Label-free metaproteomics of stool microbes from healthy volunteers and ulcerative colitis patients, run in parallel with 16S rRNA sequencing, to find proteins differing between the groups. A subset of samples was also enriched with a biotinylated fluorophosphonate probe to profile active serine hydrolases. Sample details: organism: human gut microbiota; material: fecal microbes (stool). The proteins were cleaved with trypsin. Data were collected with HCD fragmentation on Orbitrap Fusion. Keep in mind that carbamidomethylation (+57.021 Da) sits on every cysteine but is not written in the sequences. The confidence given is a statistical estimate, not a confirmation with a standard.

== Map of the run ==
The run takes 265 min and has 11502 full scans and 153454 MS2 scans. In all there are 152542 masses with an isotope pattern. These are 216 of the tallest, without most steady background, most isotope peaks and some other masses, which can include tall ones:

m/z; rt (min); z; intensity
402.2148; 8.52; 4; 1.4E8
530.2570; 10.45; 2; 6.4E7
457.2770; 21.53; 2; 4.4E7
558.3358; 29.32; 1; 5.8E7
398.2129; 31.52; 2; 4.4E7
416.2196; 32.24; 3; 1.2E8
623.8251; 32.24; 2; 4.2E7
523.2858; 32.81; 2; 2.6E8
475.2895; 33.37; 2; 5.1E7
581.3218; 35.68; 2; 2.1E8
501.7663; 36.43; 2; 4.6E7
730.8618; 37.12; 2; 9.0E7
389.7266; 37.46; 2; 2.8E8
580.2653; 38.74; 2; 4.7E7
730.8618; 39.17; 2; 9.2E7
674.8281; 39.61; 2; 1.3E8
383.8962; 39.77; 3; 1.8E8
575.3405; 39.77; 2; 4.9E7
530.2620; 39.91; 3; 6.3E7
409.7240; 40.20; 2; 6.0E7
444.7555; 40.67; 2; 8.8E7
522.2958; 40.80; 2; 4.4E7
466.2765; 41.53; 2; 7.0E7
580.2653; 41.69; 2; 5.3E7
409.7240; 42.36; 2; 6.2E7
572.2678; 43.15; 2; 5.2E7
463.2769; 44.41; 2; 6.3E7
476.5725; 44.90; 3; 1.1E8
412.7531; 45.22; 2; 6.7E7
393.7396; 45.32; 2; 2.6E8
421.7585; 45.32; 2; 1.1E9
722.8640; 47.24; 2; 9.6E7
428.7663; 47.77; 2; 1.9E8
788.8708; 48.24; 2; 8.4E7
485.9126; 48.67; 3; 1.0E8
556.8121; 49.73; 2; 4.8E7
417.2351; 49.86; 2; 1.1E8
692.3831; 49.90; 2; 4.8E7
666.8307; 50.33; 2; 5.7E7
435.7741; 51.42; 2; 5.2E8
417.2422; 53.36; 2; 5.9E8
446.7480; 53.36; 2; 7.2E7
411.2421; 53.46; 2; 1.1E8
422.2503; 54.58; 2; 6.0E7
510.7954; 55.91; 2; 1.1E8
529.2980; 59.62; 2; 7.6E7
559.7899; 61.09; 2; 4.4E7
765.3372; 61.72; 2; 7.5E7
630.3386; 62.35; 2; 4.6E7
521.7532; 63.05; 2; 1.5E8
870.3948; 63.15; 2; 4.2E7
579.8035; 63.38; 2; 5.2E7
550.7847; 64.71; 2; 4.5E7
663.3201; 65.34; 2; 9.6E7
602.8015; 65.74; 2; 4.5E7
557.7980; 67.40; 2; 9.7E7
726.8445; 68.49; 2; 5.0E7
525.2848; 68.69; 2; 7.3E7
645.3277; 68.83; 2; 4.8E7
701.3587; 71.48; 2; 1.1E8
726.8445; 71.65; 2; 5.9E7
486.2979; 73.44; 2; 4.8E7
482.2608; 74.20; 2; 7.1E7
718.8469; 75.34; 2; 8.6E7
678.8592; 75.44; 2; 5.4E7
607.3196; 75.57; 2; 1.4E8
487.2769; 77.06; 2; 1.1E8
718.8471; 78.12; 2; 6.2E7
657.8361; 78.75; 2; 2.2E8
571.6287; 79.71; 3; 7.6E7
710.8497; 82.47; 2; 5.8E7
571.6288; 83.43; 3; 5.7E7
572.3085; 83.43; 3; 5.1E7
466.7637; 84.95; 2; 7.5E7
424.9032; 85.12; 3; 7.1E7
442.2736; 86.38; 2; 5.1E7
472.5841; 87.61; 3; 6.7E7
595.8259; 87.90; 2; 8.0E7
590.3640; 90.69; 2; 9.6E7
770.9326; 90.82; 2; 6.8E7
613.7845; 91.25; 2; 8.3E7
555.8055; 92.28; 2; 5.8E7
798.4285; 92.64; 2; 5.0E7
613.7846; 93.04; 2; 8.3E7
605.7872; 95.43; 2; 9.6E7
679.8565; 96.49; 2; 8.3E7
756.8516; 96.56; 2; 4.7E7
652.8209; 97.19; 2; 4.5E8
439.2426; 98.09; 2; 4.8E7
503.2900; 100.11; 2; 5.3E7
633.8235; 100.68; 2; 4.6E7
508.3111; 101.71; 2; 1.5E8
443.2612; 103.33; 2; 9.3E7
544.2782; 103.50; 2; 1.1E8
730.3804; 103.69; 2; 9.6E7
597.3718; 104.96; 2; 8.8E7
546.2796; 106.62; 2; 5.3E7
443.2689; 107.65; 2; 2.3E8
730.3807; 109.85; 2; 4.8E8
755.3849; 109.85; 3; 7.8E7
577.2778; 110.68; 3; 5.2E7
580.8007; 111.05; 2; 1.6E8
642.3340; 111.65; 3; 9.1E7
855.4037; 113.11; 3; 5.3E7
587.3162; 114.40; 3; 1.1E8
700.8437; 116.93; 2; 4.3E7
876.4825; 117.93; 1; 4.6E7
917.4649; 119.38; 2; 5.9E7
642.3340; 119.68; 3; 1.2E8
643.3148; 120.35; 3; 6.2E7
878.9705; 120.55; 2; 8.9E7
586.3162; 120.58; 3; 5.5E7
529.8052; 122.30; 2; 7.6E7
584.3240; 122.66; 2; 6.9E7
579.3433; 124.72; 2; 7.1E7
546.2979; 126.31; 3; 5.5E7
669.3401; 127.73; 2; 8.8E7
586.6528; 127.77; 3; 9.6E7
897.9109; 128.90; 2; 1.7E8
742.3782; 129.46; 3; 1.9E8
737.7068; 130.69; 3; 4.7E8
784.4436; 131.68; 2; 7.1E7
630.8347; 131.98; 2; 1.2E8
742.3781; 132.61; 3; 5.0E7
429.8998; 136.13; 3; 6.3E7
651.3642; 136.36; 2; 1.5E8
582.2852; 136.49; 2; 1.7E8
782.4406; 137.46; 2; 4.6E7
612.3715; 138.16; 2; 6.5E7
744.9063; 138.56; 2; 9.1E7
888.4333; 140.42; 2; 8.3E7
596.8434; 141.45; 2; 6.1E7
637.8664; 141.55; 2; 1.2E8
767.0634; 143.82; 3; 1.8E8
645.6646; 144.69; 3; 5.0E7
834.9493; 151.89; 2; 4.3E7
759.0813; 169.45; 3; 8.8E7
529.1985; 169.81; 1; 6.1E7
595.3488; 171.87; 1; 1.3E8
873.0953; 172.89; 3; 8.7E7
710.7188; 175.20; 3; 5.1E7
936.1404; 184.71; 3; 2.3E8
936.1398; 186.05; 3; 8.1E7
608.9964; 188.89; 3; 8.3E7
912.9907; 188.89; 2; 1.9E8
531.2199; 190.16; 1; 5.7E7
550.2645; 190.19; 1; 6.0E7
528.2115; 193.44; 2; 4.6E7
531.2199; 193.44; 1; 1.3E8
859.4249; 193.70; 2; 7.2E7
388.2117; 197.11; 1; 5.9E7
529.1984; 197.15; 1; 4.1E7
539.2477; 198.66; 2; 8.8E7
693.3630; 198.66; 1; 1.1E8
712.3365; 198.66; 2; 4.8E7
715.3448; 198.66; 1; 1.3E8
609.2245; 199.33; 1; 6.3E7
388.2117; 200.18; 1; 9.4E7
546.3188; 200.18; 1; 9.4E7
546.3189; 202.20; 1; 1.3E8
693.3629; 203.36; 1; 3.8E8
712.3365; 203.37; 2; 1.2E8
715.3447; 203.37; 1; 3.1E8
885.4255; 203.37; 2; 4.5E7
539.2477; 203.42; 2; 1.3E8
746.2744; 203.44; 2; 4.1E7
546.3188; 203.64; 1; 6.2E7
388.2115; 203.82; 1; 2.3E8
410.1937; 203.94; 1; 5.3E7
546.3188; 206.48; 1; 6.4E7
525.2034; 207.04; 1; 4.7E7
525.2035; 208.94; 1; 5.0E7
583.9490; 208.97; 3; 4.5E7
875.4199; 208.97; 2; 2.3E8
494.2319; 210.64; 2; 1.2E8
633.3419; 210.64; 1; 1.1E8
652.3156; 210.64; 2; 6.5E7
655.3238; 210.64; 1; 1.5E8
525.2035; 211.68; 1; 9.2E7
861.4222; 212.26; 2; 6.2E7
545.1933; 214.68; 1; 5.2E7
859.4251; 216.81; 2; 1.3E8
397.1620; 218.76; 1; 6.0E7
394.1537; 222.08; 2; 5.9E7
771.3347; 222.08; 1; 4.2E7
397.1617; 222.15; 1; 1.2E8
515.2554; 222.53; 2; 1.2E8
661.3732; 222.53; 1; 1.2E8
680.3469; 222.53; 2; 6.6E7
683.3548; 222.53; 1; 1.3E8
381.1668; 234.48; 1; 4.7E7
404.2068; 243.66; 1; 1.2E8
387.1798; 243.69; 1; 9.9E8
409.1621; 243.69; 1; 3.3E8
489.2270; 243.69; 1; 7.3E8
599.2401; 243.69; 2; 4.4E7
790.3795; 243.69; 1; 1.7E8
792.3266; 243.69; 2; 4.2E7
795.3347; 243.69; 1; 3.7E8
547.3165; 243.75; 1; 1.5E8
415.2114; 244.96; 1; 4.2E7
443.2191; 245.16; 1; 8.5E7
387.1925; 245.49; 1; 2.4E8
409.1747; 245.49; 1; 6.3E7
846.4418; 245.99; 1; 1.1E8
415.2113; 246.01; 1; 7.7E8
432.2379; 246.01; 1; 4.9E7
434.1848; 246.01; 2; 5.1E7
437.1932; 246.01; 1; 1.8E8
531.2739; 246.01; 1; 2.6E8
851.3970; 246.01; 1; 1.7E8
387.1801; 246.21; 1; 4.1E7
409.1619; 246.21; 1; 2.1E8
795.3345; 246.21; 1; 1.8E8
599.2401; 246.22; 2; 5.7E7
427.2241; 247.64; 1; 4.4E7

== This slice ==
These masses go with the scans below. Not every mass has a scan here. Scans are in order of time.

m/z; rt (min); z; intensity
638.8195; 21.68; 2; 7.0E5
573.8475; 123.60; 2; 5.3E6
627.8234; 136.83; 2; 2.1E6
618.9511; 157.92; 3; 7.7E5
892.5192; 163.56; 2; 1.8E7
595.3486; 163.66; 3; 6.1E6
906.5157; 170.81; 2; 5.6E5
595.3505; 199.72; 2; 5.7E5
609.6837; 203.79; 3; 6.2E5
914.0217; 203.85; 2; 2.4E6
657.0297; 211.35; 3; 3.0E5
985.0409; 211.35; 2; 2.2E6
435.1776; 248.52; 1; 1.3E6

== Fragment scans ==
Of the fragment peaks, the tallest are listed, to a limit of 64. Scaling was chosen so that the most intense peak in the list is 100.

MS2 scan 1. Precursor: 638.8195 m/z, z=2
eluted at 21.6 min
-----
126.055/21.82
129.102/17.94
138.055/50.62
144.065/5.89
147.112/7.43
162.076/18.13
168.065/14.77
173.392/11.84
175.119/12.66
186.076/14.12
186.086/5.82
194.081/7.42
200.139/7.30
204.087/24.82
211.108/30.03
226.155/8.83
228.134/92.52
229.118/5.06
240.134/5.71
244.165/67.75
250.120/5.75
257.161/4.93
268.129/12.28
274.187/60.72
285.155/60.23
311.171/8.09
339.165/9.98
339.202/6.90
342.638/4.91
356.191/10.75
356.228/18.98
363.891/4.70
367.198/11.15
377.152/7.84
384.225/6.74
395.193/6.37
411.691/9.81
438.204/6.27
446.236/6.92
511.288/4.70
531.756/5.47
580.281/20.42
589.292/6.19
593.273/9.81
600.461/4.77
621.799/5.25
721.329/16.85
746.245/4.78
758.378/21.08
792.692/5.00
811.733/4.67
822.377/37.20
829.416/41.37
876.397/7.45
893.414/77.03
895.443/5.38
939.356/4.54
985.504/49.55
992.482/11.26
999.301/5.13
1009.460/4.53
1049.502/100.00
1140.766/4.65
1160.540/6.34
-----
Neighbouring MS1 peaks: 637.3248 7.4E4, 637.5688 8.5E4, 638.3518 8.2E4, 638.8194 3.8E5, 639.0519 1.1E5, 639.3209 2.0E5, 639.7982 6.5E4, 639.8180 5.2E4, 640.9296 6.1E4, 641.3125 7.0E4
Peptide call: VQGVATQM[Oxidation]GDVR (confidence 99%)
Labelled peaks:
175.12  y1
274.19  y2
446.24  y4
593.27  y5
721.33  y6
822.38  y7
411.69  y7²⁺
893.41  y8
992.48  y9
1049.50  y10
228.13  b2
285.16  b3
384.23  b4
758.38  y7-CH4SO
829.42  y8-CH4SO
438.20  y8-H2O²⁺
985.50  y10-CH4SO
1160.54  y11-NH3
580.28  y11-H2O²⁺
211.11  b2-NH3
268.13  b3-NH3
367.20  b4-NH3
200.14  a2
257.16  a3
356.23  a4
186.09  QG internal
356.19  QGVA internal

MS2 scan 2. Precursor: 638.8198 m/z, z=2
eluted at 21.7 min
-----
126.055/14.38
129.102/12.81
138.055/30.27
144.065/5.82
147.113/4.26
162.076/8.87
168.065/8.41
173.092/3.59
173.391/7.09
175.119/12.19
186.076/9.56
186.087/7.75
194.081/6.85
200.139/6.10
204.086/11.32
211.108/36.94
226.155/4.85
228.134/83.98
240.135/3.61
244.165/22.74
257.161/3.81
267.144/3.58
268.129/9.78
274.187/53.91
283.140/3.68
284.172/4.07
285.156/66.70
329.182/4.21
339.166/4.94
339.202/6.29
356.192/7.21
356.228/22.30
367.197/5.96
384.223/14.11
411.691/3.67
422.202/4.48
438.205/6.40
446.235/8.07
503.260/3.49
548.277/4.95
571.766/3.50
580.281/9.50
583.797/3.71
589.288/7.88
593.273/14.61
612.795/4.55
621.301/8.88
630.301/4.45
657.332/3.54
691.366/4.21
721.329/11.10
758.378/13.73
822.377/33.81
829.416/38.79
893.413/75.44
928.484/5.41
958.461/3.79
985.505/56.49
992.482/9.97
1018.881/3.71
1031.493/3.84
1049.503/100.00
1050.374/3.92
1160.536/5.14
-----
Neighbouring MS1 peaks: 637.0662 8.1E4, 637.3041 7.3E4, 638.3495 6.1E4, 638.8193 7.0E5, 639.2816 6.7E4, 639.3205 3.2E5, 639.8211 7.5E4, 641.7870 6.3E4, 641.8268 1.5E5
The same precursor as scan 1 and at about the same time. The peaks in common include scan 1's y4, y5, y6, y7, y7²⁺, y8, y9 and y10.
Peptide call: VQGVATQM[Oxidation]GDVR (confidence 99%)
Labelled peaks:
175.12  y1
274.19  y2
446.24  y4
593.27  y5
721.33  y6
822.38  y7
411.69  y7²⁺
893.41  y8
992.48  y9
1049.50  y10
589.29  y11²⁺
228.13  b2
285.16  b3
384.22  b4
657.33  y6-CH4SO
758.38  y7-CH4SO
829.42  y8-CH4SO
438.21  y8-H2O²⁺
928.48  y9-CH4SO
985.51  y10-CH4SO
1031.49  y10-H2O
1160.54  y11-NH3
580.28  y11-H2O²⁺
211.11  b2-NH3
267.14  b3-H2O
268.13  b3-NH3
367.20  b4-NH3
200.14  a2
257.16  a3
356.23  a4
630.30  precursor-NH3²⁺
173.09  AT internal
186.09  QG internal
329.18  GVAT internal
356.19  QGVA internal

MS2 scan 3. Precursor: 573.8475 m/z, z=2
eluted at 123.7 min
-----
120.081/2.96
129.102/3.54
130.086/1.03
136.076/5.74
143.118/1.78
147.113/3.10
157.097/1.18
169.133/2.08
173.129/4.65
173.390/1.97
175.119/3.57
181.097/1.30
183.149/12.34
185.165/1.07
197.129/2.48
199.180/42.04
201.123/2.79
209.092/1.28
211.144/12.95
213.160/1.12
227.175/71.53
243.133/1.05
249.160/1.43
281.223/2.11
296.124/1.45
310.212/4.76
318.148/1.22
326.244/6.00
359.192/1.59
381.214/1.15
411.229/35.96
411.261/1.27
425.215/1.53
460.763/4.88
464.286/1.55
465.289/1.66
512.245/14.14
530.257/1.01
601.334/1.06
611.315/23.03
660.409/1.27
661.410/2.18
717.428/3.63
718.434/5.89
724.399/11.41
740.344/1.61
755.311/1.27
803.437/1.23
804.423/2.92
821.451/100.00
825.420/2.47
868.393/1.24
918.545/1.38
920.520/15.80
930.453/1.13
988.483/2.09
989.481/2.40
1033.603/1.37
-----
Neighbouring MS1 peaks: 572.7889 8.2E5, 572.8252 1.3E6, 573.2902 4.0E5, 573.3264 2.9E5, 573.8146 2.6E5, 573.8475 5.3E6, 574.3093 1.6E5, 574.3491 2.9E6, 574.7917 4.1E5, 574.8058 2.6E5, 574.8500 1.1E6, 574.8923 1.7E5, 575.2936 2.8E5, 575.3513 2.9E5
Peptide call: LLVPLVSSYR (confidence 99%)
Labelled peaks:
175.12  y1
425.22  y3
512.25  y4
611.32  y5
724.40  y6
821.45  y7
411.23  y7²⁺
920.52  y8
460.76  y8²⁺
1033.60  y9
227.18  b2
326.24  b3
803.44  y7-H2O
804.42  y7-NH3
199.18  a2
169.13  VP-CO internal
183.15  PL-CO internal
185.17  LV-CO internal
197.13  VP internal
211.14  PL internal
213.16  LV internal
310.21  LVP internal
136.08  Y immonium

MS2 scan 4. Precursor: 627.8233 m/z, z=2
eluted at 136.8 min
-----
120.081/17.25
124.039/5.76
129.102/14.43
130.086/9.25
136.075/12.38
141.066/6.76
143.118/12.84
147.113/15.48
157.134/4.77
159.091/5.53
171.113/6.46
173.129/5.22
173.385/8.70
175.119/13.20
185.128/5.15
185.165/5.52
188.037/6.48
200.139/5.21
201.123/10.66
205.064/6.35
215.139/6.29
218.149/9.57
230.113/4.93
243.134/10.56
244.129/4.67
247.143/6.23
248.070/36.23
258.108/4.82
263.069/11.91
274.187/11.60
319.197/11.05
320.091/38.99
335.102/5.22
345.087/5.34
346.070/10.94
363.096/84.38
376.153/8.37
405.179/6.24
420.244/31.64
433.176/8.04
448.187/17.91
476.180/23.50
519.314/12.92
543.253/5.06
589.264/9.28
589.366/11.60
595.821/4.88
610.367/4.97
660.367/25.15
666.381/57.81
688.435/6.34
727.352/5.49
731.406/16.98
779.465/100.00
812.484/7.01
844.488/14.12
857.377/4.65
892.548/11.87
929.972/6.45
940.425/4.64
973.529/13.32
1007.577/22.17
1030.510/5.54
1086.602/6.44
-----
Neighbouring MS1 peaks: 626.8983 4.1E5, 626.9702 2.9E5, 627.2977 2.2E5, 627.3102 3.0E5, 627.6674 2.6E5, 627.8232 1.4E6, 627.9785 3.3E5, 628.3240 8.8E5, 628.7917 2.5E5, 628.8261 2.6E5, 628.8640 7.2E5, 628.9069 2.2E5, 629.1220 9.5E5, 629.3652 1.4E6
Peptide call: [Carbamyl]-GM[Oxidation]DIIFVTTAK (confidence 85%); else something else (confidence 15%)
Labelled peaks:
147.11  y1
218.15  y2
319.20  y3
420.24  y4
519.31  y5
666.38  y6
779.47  y7
892.55  y8
1007.58  y9
248.07  b2
363.10  b3
476.18  b4
589.26  b5
129.10  y1-H2O
130.09  y1-NH3
200.14  y2-H2O
201.12  y2-NH3
345.09  b3-H2O
335.10  a3
448.19  a4
595.82  precursor-CH4SO²⁺
247.14  FV internal
263.07  M[Oxidation]D internal
376.15  M[Oxidation]DI internal
120.08  F immonium

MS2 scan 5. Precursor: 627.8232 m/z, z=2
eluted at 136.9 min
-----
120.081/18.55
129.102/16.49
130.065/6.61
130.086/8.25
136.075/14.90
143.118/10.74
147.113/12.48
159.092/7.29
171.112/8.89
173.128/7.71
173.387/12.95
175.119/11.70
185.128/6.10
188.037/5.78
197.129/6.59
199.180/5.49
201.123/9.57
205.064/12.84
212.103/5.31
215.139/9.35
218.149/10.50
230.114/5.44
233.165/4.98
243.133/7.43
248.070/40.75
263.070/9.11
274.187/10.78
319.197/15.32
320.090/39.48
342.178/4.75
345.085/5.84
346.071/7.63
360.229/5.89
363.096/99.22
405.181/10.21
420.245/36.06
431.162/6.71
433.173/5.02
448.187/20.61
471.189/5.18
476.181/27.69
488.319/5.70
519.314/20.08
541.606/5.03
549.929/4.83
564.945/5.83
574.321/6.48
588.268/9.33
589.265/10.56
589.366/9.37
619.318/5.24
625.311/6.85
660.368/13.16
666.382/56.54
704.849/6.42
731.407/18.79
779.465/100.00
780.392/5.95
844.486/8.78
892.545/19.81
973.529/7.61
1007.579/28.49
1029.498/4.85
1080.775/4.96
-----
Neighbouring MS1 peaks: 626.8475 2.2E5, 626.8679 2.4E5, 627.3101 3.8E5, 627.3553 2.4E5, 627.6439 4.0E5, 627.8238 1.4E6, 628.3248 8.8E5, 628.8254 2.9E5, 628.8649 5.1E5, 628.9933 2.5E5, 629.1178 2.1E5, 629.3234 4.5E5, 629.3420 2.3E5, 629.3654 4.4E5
The same precursor as scan 4 and at about the same time. Recurring here: that scan's y2, y3, y4, y5, y6, y7, y8 and y9.
Peptide call: [Carbamyl]-GM[Oxidation]DIIFVTTAK (confidence 85%); else something else (confidence 15%)
Labelled peaks:
147.11  y1
218.15  y2
319.20  y3
420.25  y4
519.31  y5
666.38  y6
779.47  y7
892.55  y8
1007.58  y9
248.07  b2
363.10  b3
476.18  b4
589.27  b5
129.10  y1-H2O
130.09  y1-NH3
201.12  y2-NH3
345.09  b3-H2O
448.19  a4
263.07  M[Oxidation]D internal
360.23  IFV internal
120.08  F immonium

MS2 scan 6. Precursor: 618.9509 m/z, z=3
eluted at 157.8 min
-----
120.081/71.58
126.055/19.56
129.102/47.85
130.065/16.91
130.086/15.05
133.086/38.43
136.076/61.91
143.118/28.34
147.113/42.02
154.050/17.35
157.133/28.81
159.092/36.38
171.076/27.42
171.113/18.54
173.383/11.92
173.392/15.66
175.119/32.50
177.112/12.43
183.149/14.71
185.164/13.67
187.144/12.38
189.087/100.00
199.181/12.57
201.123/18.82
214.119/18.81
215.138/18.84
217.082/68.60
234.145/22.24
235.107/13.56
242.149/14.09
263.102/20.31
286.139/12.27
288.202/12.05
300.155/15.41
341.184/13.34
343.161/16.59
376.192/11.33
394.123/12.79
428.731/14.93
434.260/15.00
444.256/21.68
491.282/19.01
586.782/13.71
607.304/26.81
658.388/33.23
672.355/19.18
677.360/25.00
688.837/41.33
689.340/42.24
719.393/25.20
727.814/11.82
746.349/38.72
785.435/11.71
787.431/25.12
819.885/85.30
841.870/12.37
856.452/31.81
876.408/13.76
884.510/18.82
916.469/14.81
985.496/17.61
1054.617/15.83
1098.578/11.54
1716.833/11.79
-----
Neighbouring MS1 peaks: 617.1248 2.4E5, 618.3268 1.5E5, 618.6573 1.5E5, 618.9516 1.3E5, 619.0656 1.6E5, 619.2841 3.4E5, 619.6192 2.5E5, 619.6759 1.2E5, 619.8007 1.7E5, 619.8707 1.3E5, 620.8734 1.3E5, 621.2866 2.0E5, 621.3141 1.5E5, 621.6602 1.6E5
Peptide call: SEFDYDLEHVADSLSK (confidence 99%)
Labelled peaks:
147.11  y1
234.15  y2
434.26  y4
719.39  y7
856.45  y8
428.73  y8²⁺
985.50  y9
1098.58  y10
607.30  y11²⁺
688.84  y12²⁺
746.35  y13²⁺
819.89  y14²⁺
217.08  b2
129.10  y1-H2O
130.09  y1-NH3
189.09  a2
143.12  VA-CO internal
171.11  VA internal
201.12  SL internal
235.11  FD-CO internal
263.10  FD internal
286.14  VAD internal
394.12  DYD internal
120.08  F immonium
136.08  Y immonium
689.34  y12²⁺ 13C

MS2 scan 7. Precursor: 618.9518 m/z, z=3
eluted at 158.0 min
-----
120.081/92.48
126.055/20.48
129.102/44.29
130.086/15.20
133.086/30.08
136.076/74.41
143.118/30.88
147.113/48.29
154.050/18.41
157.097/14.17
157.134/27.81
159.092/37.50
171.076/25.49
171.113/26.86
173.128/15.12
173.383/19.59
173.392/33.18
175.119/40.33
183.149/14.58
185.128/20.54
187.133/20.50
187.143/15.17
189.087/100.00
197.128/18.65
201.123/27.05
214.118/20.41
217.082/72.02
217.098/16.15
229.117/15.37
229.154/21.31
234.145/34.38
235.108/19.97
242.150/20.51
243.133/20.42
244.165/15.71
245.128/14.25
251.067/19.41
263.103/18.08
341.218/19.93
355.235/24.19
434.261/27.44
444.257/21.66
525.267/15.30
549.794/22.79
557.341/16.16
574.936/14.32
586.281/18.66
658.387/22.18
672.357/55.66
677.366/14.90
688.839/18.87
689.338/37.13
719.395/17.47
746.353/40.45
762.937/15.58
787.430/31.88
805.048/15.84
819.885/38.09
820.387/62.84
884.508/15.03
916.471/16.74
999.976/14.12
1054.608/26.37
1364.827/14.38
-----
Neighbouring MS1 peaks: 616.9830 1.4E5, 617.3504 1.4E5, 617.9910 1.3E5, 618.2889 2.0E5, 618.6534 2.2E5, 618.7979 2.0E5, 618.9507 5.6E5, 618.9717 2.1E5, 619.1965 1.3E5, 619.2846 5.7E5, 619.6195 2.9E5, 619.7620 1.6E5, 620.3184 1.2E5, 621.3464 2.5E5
The same precursor as scan 6 and at about the same time. Shared peaks include that scan's b2, y1, y2, y4, y7, y12²⁺, y13²⁺ and y14²⁺.
Peptide call: SEFDYDLEHVADSLSK (confidence 99%)
Labelled peaks:
147.11  y1
234.15  y2
434.26  y4
719.40  y7
549.79  y10²⁺
688.84  y12²⁺
746.35  y13²⁺
819.89  y14²⁺
217.08  b2
129.10  y1-H2O
130.09  y1-NH3
189.09  a2
120.08  F immonium
136.08  Y immonium
820.39  y14²⁺ 13C

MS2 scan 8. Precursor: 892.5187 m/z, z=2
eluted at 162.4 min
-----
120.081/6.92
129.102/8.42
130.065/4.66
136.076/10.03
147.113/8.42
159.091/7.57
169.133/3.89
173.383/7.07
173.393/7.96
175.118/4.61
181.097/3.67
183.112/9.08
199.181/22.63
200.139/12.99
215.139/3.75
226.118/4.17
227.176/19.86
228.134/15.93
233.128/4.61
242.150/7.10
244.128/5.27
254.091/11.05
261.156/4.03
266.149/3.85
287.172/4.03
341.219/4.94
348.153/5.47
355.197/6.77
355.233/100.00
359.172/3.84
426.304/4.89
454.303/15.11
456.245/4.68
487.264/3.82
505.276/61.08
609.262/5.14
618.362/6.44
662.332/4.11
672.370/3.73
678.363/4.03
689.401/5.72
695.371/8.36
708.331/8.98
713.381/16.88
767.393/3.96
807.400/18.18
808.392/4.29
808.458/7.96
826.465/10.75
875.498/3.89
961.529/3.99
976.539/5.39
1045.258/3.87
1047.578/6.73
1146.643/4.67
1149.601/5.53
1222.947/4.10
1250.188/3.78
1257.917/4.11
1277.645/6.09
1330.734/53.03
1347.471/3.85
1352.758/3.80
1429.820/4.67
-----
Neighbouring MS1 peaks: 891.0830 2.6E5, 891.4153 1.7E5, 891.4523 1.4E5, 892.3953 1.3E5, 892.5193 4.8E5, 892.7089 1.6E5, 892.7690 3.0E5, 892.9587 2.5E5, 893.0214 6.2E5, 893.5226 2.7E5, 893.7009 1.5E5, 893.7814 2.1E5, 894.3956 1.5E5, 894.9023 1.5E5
Peptide call: LIQVPSVATSVAIPFNK (confidence 99%)
Labelled peaks:
147.11  y1
261.16  y2
505.28  y4
618.36  y5
689.40  y6
875.50  y8
976.54  y9
1047.58  y10
1146.64  y11
1330.73  y13
1429.82  y14
227.18  b2
355.23  b3
454.30  b4
129.10  y1-H2O
244.13  y2-NH3
487.26  y4-H2O
672.37  y6-NH3
199.18  a2
426.30  a4
200.14  QV-CO internal
228.13  QV internal
242.15  IQ internal
341.22  IQV internal
355.20  PSVA internal
359.17  PFN internal
456.25  PSVAT internal
120.08  F immonium

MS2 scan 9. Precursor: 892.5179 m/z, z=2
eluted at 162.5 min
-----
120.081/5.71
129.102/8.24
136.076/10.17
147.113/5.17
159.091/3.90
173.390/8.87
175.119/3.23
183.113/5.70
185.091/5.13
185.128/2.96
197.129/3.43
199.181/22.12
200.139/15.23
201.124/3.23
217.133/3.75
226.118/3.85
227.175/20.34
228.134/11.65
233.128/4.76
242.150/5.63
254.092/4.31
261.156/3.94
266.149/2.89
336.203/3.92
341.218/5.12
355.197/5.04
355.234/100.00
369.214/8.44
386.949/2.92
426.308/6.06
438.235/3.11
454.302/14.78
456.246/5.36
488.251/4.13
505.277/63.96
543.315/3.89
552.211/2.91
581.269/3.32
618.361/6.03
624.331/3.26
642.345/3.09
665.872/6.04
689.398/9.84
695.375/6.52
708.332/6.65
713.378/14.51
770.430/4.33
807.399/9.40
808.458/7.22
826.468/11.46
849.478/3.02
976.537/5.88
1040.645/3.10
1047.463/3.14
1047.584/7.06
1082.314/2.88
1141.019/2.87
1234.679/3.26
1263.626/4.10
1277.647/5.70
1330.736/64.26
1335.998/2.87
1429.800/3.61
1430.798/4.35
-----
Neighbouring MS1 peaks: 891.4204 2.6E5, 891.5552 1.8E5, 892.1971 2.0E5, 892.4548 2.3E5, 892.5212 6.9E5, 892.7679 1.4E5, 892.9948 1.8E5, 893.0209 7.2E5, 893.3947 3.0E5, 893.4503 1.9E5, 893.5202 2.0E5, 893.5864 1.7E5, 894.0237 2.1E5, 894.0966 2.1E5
The same precursor as scan 8 and at about the same time. Shared peaks include that scan's y2, y4, y5, y6, y9, y10, y13 and y14.
Peptide call: LIQVPSVATSVAIPFNK (confidence 99%)
Labelled peaks:
147.11  y1
261.16  y2
505.28  y4
618.36  y5
689.40  y6
976.54  y9
1047.58  y10
1330.74  y13
665.87  y13²⁺
1429.80  y14
227.18  b2
355.23  b3
454.30  b4
129.10  y1-H2O
488.25  y4-NH3
770.43  y15-H2O²⁺
199.18  a2
426.31  a4
185.09  PS internal
185.13  AI internal
197.13  VP internal
200.14  QV-CO internal
228.13  QV internal
242.15  IQ internal
341.22  IQV internal
355.20  PSVA internal
456.25  PSVAT internal
120.08  F immonium
1430.80  y14 13C

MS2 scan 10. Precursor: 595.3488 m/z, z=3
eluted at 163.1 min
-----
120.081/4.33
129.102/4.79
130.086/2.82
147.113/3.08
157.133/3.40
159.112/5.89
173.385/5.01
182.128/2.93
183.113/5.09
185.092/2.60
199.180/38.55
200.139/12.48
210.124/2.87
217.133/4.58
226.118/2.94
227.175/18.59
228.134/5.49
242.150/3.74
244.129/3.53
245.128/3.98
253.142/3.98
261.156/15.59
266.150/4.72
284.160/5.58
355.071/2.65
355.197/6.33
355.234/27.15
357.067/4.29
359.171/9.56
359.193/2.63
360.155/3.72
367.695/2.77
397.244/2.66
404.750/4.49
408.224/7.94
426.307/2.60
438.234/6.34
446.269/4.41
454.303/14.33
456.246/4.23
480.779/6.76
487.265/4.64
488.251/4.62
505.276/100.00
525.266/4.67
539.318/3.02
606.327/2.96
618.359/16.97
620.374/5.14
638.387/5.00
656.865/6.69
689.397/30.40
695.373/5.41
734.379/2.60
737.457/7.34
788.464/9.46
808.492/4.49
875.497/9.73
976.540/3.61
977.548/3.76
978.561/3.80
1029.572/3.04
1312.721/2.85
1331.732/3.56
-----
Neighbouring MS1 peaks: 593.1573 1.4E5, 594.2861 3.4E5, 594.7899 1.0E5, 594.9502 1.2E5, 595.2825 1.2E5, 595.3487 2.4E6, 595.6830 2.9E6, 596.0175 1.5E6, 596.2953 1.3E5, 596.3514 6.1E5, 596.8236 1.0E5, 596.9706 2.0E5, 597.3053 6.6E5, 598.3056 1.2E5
Same neutral mass as scan 8, at another charge. The peaks in common include that scan's b4, y1, y2, y4, y5, y6, y8 and y9.
Peptide call: LIQVPSVATSVAIPFNK (confidence 99%)
Labelled peaks:
147.11  y1
261.16  y2
408.22  y3
505.28  y4
253.14  y4²⁺
618.36  y5
689.40  y6
788.46  y7
875.50  y8
976.54  y9
227.18  b2
355.23  b3
454.30  b4
638.39  b6
737.46  b7
808.49  b8
129.10  y1-H2O
130.09  y1-NH3
244.13  y2-NH3
487.27  y4-H2O
488.25  y4-NH3
1029.57  y10-H2O
1312.72  y13-H2O
656.87  y13-H2O²⁺
620.37  b6-H2O
978.56  b10-H2O
199.18  a2
426.31  a4
185.09  PS internal
200.14  QV-CO internal
217.13  PF-CO internal
228.13  QV internal
242.15  IQ internal
245.13  PF internal
266.15  VPS-H2O internal
284.16  VPS internal
355.20  PSVA internal
359.17  PFN internal
359.19  SVAT internal
456.25  PSVAT internal
120.08  F immonium
977.55  y9 13C

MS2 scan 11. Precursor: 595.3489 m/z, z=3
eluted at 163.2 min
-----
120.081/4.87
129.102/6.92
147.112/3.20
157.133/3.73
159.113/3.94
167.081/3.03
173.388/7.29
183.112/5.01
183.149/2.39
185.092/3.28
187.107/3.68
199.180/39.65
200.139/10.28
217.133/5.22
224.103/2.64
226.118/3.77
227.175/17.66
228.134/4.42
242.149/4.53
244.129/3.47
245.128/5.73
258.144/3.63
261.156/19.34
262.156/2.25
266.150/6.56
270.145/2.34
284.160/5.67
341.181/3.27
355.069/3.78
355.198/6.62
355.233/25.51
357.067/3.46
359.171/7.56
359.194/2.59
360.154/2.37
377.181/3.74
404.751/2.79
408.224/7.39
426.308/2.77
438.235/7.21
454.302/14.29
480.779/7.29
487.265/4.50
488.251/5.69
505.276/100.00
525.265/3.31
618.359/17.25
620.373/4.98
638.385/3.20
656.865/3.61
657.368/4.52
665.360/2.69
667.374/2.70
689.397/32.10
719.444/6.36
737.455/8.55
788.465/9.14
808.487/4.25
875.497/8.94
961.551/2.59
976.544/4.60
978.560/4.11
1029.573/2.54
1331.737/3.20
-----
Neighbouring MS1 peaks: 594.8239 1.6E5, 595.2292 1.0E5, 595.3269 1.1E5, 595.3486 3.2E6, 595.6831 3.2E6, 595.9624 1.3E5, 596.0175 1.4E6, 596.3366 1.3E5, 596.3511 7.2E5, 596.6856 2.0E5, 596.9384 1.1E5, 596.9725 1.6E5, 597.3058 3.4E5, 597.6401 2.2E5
Same precursor as scan 10 and at about the same time. Recurring here: that scan's y2, y3, y4, y5, y6, y7, y8 and y9.
Peptide call: LIQVPSVATSVAIPFNK (confidence 99%)
Labelled peaks:
147.11  y1
261.16  y2
408.22  y3
505.28  y4
618.36  y5
689.40  y6
788.47  y7
875.50  y8
976.54  y9
227.18  b2
355.23  b3
454.30  b4
638.39  b6
737.46  b7
808.49  b8
129.10  y1-H2O
244.13  y2-NH3
487.27  y4-H2O
488.25  y4-NH3
1029.57  y10-H2O
656.87  y13-H2O²⁺
620.37  b6-H2O
719.44  b7-H2O
978.56  b10-H2O
199.18  a2
426.31  a4
159.11  SV-CO internal
167.08  PS-H2O internal
185.09  PS internal
187.11  SV internal
200.14  QV-CO internal
217.13  PF-CO internal
228.13  QV internal
242.15  IQ internal
245.13  PF internal
258.14  SVA internal
266.15  VPS-H2O internal
284.16  VPS internal
355.20  PSVA internal
359.17  PFN internal
359.19  SVAT internal
120.08  F immonium
657.37  y13-H2O²⁺ 13C

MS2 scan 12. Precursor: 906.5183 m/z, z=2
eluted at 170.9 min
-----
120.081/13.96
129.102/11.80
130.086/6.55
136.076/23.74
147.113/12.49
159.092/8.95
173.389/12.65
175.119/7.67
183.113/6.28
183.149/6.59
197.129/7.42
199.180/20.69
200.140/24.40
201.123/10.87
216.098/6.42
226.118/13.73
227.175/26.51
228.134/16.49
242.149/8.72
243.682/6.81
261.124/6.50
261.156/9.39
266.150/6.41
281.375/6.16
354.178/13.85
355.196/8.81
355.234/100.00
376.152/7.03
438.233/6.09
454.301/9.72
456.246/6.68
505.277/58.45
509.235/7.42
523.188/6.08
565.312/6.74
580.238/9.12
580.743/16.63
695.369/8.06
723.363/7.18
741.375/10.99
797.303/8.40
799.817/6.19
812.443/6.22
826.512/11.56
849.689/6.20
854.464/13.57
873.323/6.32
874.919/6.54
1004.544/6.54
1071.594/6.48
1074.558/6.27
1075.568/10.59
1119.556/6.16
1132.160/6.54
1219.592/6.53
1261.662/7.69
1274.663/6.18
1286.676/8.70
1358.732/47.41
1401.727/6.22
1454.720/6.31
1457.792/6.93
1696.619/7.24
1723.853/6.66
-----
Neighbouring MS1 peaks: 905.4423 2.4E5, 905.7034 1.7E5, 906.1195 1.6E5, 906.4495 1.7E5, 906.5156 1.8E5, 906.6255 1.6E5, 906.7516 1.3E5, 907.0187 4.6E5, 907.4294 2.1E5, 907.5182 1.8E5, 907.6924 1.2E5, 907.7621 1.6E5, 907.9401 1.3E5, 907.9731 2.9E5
Relative to scan 11, this peptide measures about 28.00 Da heavier. Shared peaks include that scan's b2, b3, b4, y1, y2 and y4. Moved by the same mass: that scan's y9 to 1004.54.
Peptide call: LIQVPSVATS[Formyl]VAIPFNK (confidence 50%); else LIQVPSVAT[Formyl]SVAIPFNK (confidence 35%); else something else (confidence 15%)
Labelled peaks for the first candidate:
147.11  y1
261.16  y2
505.28  y4
1004.54  y9
1075.57  y10
1261.66  y12
1358.73  y13
1457.79  y14
227.18  b2
355.23  b3
454.30  b4
129.10  y1-H2O
130.09  y1-NH3
199.18  a2
197.13  VP internal
200.14  QV-CO internal
228.13  QV internal
242.15  IQ internal
355.20  PSVA internal
456.25  PSVAT internal
120.08  F immonium

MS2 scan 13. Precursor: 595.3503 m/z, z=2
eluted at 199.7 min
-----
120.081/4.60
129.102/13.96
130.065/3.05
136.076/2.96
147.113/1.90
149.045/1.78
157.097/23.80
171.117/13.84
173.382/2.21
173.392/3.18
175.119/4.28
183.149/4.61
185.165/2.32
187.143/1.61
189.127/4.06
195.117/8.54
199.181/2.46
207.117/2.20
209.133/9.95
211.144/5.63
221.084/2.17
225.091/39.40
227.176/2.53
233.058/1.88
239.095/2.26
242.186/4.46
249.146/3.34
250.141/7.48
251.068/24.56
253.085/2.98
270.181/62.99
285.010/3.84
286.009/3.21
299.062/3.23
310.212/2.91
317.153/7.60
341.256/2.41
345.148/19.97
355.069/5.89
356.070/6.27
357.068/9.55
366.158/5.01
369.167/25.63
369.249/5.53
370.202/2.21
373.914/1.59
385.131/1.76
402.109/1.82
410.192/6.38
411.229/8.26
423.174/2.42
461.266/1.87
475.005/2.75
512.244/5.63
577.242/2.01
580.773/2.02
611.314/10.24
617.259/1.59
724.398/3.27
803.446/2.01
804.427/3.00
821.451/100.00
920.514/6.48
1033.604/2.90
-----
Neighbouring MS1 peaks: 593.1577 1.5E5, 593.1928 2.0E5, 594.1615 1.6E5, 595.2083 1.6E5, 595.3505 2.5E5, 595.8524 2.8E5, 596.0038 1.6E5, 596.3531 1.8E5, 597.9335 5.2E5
Relative to scan 3, this peptide measures about 43.01 Da heavier. The peaks in common include scan 3's y1, y4, y5, y6, y7, y7²⁺, y8 and y9. Shifted by that mass: scan 3's b2 to 270.18, b3 to 369.25.
Peptide call: [Carbamyl]-LLVPLVSSYR (confidence 90%)
Labelled peaks:
175.12  y1
512.24  y4
611.31  y5
724.40  y6
821.45  y7
411.23  y7²⁺
920.51  y8
1033.60  y9
157.10  b1
270.18  b2
369.25  b3
803.45  y7-H2O
804.43  y7-NH3
129.10  a1
242.19  a2
341.26  a3
183.15  PL-CO internal
211.14  PL internal
310.21  LVP internal
136.08  Y immonium

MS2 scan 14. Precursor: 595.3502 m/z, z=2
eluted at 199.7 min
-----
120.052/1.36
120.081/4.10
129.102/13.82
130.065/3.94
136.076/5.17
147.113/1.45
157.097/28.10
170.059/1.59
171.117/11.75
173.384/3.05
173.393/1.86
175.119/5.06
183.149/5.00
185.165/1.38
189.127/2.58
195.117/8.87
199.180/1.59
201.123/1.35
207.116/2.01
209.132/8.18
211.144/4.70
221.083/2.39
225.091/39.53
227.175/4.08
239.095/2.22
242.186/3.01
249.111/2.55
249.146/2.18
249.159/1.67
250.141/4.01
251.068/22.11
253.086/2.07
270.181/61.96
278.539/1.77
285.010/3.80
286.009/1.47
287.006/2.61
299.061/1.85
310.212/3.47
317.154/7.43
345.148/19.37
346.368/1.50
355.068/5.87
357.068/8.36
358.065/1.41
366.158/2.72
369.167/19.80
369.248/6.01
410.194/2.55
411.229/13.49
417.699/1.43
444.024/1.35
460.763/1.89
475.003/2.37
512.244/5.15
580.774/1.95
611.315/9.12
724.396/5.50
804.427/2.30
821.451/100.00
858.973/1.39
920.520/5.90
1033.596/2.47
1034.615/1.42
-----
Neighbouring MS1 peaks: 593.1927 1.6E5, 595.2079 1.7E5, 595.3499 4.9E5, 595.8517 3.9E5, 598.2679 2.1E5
Same precursor as scan 13 and at about the same time. The peaks in common include that scan's y1, y4, y5, y6, y7, y7²⁺, y8 and y9.
Peptide call: [Carbamyl]-LLVPLVSSYR (confidence 85%); else something else (confidence 15%)
Labelled peaks:
175.12  y1
512.24  y4
611.32  y5
724.40  y6
821.45  y7
411.23  y7²⁺
920.52  y8
460.76  y8²⁺
1033.60  y9
157.10  b1
270.18  b2
369.25  b3
804.43  y7-NH3
129.10  a1
242.19  a2
183.15  PL-CO internal
211.14  PL internal
310.21  LVP internal
136.08  Y immonium

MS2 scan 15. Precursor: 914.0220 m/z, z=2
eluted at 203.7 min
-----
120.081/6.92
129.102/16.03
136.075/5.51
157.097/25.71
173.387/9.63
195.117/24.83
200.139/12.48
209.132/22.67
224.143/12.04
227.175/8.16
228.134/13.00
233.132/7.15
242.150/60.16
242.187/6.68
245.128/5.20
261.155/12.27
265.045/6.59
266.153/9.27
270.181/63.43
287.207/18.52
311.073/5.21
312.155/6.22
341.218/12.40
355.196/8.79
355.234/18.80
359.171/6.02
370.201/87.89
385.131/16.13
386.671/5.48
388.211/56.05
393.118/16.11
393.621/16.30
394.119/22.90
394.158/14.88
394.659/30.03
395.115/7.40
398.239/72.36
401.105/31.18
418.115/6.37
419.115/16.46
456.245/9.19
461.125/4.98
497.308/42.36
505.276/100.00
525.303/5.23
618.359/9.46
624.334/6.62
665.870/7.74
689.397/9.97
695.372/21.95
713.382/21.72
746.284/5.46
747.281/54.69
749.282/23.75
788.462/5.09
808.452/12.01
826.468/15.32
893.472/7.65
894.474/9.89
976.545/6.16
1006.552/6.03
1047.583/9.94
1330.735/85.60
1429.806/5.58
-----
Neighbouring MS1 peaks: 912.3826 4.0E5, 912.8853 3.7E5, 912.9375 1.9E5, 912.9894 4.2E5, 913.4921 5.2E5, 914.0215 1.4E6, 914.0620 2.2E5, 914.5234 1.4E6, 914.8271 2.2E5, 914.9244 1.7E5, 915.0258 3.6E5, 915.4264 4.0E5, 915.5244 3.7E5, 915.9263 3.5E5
Relative to scan 11, the neutral mass is about 43.00 Da heavier. Recurring here: that scan's y2, y4, y5, y6, y7 and y9. Shifted by that mass: scan 11's b2 to 270.18, b3 to 398.24, b4 to 497.31.
Peptide call: [Carbamyl]-LIQVPSVATSVAIPFNK (confidence 90%)
Labelled peaks:
261.16  y2
505.28  y4
618.36  y5
689.40  y6
788.46  y7
976.55  y9
1047.58  y10
1330.74  y13
665.87  y13²⁺
1429.81  y14
157.10  b1
270.18  b2
398.24  b3
497.31  b4
129.10  a1
242.19  a2
341.22  IQV internal
355.20  PSVA internal
359.17  PFN internal
456.25  PSVAT internal
120.08  F immonium

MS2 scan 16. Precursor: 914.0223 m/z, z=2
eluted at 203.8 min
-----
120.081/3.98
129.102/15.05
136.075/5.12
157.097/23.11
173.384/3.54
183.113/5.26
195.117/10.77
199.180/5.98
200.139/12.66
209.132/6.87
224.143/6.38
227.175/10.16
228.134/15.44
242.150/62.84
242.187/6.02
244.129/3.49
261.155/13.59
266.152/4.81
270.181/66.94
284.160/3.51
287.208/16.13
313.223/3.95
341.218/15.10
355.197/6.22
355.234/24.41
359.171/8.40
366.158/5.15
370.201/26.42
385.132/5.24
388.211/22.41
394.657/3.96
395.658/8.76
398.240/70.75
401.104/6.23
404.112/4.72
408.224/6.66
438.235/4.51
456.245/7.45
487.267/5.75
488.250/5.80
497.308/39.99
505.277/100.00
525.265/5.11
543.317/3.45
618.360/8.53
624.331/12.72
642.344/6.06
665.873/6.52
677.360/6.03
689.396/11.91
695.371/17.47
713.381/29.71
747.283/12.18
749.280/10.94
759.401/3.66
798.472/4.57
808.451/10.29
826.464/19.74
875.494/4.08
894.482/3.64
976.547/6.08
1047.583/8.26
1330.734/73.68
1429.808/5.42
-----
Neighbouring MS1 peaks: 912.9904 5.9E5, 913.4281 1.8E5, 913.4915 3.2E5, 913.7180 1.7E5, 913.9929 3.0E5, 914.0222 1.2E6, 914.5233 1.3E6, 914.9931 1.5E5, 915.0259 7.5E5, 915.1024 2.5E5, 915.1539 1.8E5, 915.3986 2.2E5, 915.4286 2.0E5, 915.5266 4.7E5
The same precursor as scan 15 and at about the same time. Recurring here: that scan's y4, y5, y6, y9, y10, y13, y13²⁺ and y14.
Peptide call: [Carbamyl]-LIQVPSVATSVAIPFNK (confidence 90%)
Labelled peaks:
261.16  y2
408.22  y3
505.28  y4
618.36  y5
689.40  y6
875.49  y8
976.55  y9
1047.58  y10
1330.73  y13
665.87  y13²⁺
1429.81  y14
157.10  b1
270.18  b2
398.24  b3
497.31  b4
244.13  y2-NH3
487.27  y4-H2O
488.25  y4-NH3
129.10  a1
242.19  a2
200.14  QV-CO internal
228.13  QV internal
242.15  IQ internal
266.15  VPS-H2O internal
284.16  VPS internal
341.22  IQV internal
355.20  PSVA internal
359.17  PFN internal
456.25  PSVAT internal
120.08  F immonium

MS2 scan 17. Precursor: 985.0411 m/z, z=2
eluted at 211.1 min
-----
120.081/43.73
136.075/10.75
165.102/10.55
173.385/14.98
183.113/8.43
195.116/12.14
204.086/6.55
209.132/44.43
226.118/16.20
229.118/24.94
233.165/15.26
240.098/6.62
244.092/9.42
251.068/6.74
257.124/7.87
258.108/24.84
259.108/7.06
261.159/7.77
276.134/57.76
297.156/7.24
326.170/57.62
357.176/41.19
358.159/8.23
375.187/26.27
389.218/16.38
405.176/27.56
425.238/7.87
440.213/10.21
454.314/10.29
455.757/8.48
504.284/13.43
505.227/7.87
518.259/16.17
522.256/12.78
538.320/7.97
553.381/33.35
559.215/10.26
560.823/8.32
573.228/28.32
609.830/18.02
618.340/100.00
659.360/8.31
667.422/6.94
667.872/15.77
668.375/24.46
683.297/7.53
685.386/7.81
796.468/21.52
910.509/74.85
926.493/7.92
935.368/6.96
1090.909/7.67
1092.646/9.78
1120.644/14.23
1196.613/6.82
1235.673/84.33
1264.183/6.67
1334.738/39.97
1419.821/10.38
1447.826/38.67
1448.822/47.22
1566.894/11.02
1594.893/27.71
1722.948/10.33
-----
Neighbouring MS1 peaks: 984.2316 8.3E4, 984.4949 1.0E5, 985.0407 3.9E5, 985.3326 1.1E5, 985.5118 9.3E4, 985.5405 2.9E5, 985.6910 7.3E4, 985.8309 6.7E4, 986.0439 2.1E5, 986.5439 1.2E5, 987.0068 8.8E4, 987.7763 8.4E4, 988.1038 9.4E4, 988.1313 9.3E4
Peptide call: RLALVNENPLDVLFQEV (confidence 99%)
Labelled peaks:
375.19  y3
522.26  y4
454.31  b4
553.38  b5
667.42  b6
796.47  b7
910.51  b8
455.76  b8²⁺
504.28  b9²⁺
1120.64  b10
560.82  b10²⁺
1235.67  b11
618.34  b11²⁺
1334.74  b12
667.87  b12²⁺
1447.83  b13
1594.89  b14
1722.95  b15
926.49  b16²⁺
229.12  y2-H2O
357.18  y3-H2O
358.16  y3-NH3
505.23  y4-NH3
609.83  b11-NH3²⁺
659.36  b12-NH3²⁺
1092.65  a10
1419.82  a13
1566.89  a14
233.17  LF-CO internal
240.10  QE-H2O internal
244.09  NE internal
258.11  QE internal
261.16  LF internal
276.13  FQ internal
326.17  PLD internal
389.22  LFQ internal
405.18  FQE internal
425.24  PLDV internal
440.21  NPLD internal
518.26  LFQE internal
538.32  PLDVL internal
685.39  PLDVLF internal
120.08  F immonium
668.38  b12²⁺ 13C
1448.82  b13 13C

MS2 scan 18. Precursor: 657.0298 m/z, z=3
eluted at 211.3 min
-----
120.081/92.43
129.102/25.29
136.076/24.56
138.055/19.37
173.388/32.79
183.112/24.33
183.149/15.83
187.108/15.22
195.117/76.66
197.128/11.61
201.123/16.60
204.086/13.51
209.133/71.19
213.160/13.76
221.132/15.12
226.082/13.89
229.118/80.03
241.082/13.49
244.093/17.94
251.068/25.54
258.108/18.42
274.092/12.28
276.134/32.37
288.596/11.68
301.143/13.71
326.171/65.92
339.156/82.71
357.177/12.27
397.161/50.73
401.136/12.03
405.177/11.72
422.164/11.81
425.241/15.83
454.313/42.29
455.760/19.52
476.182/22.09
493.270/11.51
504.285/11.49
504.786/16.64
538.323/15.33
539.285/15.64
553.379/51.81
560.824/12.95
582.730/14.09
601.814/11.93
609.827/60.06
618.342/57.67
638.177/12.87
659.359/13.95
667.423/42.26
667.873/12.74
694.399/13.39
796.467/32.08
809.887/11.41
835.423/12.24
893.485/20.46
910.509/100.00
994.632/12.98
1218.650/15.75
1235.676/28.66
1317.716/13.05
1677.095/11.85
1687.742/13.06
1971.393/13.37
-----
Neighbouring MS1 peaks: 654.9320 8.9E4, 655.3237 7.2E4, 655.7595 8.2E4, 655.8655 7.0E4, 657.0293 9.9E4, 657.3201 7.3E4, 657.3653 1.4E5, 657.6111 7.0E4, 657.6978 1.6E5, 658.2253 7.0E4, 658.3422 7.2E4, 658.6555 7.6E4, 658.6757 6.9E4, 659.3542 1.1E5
Same neutral mass as scan 17, at another charge and at about the same time. Recurring here: that scan's b7, b8, b8²⁺, b9²⁺, b10²⁺, b11, b11²⁺ and b12²⁺.
Peptide call: RLALVNENPLDVLFQEV (confidence 99%)
Labelled peaks:
454.31  b4
553.38  b5
667.42  b6
796.47  b7
910.51  b8
455.76  b8²⁺
504.29  b9²⁺
560.82  b10²⁺
1235.68  b11
618.34  b11²⁺
667.87  b12²⁺
229.12  y2-H2O
357.18  y3-H2O
893.49  b8-NH3
1218.65  b11-NH3
609.83  b11-NH3²⁺
1317.72  b12-NH3
659.36  b12-NH3²⁺
213.16  LV internal
226.08  NE-H2O internal
244.09  NE internal
258.11  QE internal
276.13  FQ internal
326.17  PLD internal
405.18  FQE internal
425.24  PLDV internal
538.32  PLDVL internal
120.08  F immonium

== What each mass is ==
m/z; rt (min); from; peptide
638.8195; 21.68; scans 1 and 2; VQGVATQM[Oxidation]GDVR
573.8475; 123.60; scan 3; LLVPLVSSYR
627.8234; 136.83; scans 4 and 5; [Carbamyl]-GM[Oxidation]DIIFVTTAK
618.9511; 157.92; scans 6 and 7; SEFDYDLEHVADSLSK
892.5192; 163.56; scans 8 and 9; LIQVPSVATSVAIPFNK
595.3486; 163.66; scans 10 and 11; LIQVPSVATSVAIPFNK
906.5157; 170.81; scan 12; LIQVPSVATS[Formyl]VAIPFNK (site uncertain)
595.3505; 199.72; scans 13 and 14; [Carbamyl]-LLVPLVSSYR
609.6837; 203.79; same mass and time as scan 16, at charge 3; [Carbamyl]-LIQVPSVATSVAIPFNK
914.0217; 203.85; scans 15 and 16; [Carbamyl]-LIQVPSVATSVAIPFNK
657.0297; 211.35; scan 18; RLALVNENPLDVLFQEV
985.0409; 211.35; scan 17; RLALVNENPLDVLFQEV
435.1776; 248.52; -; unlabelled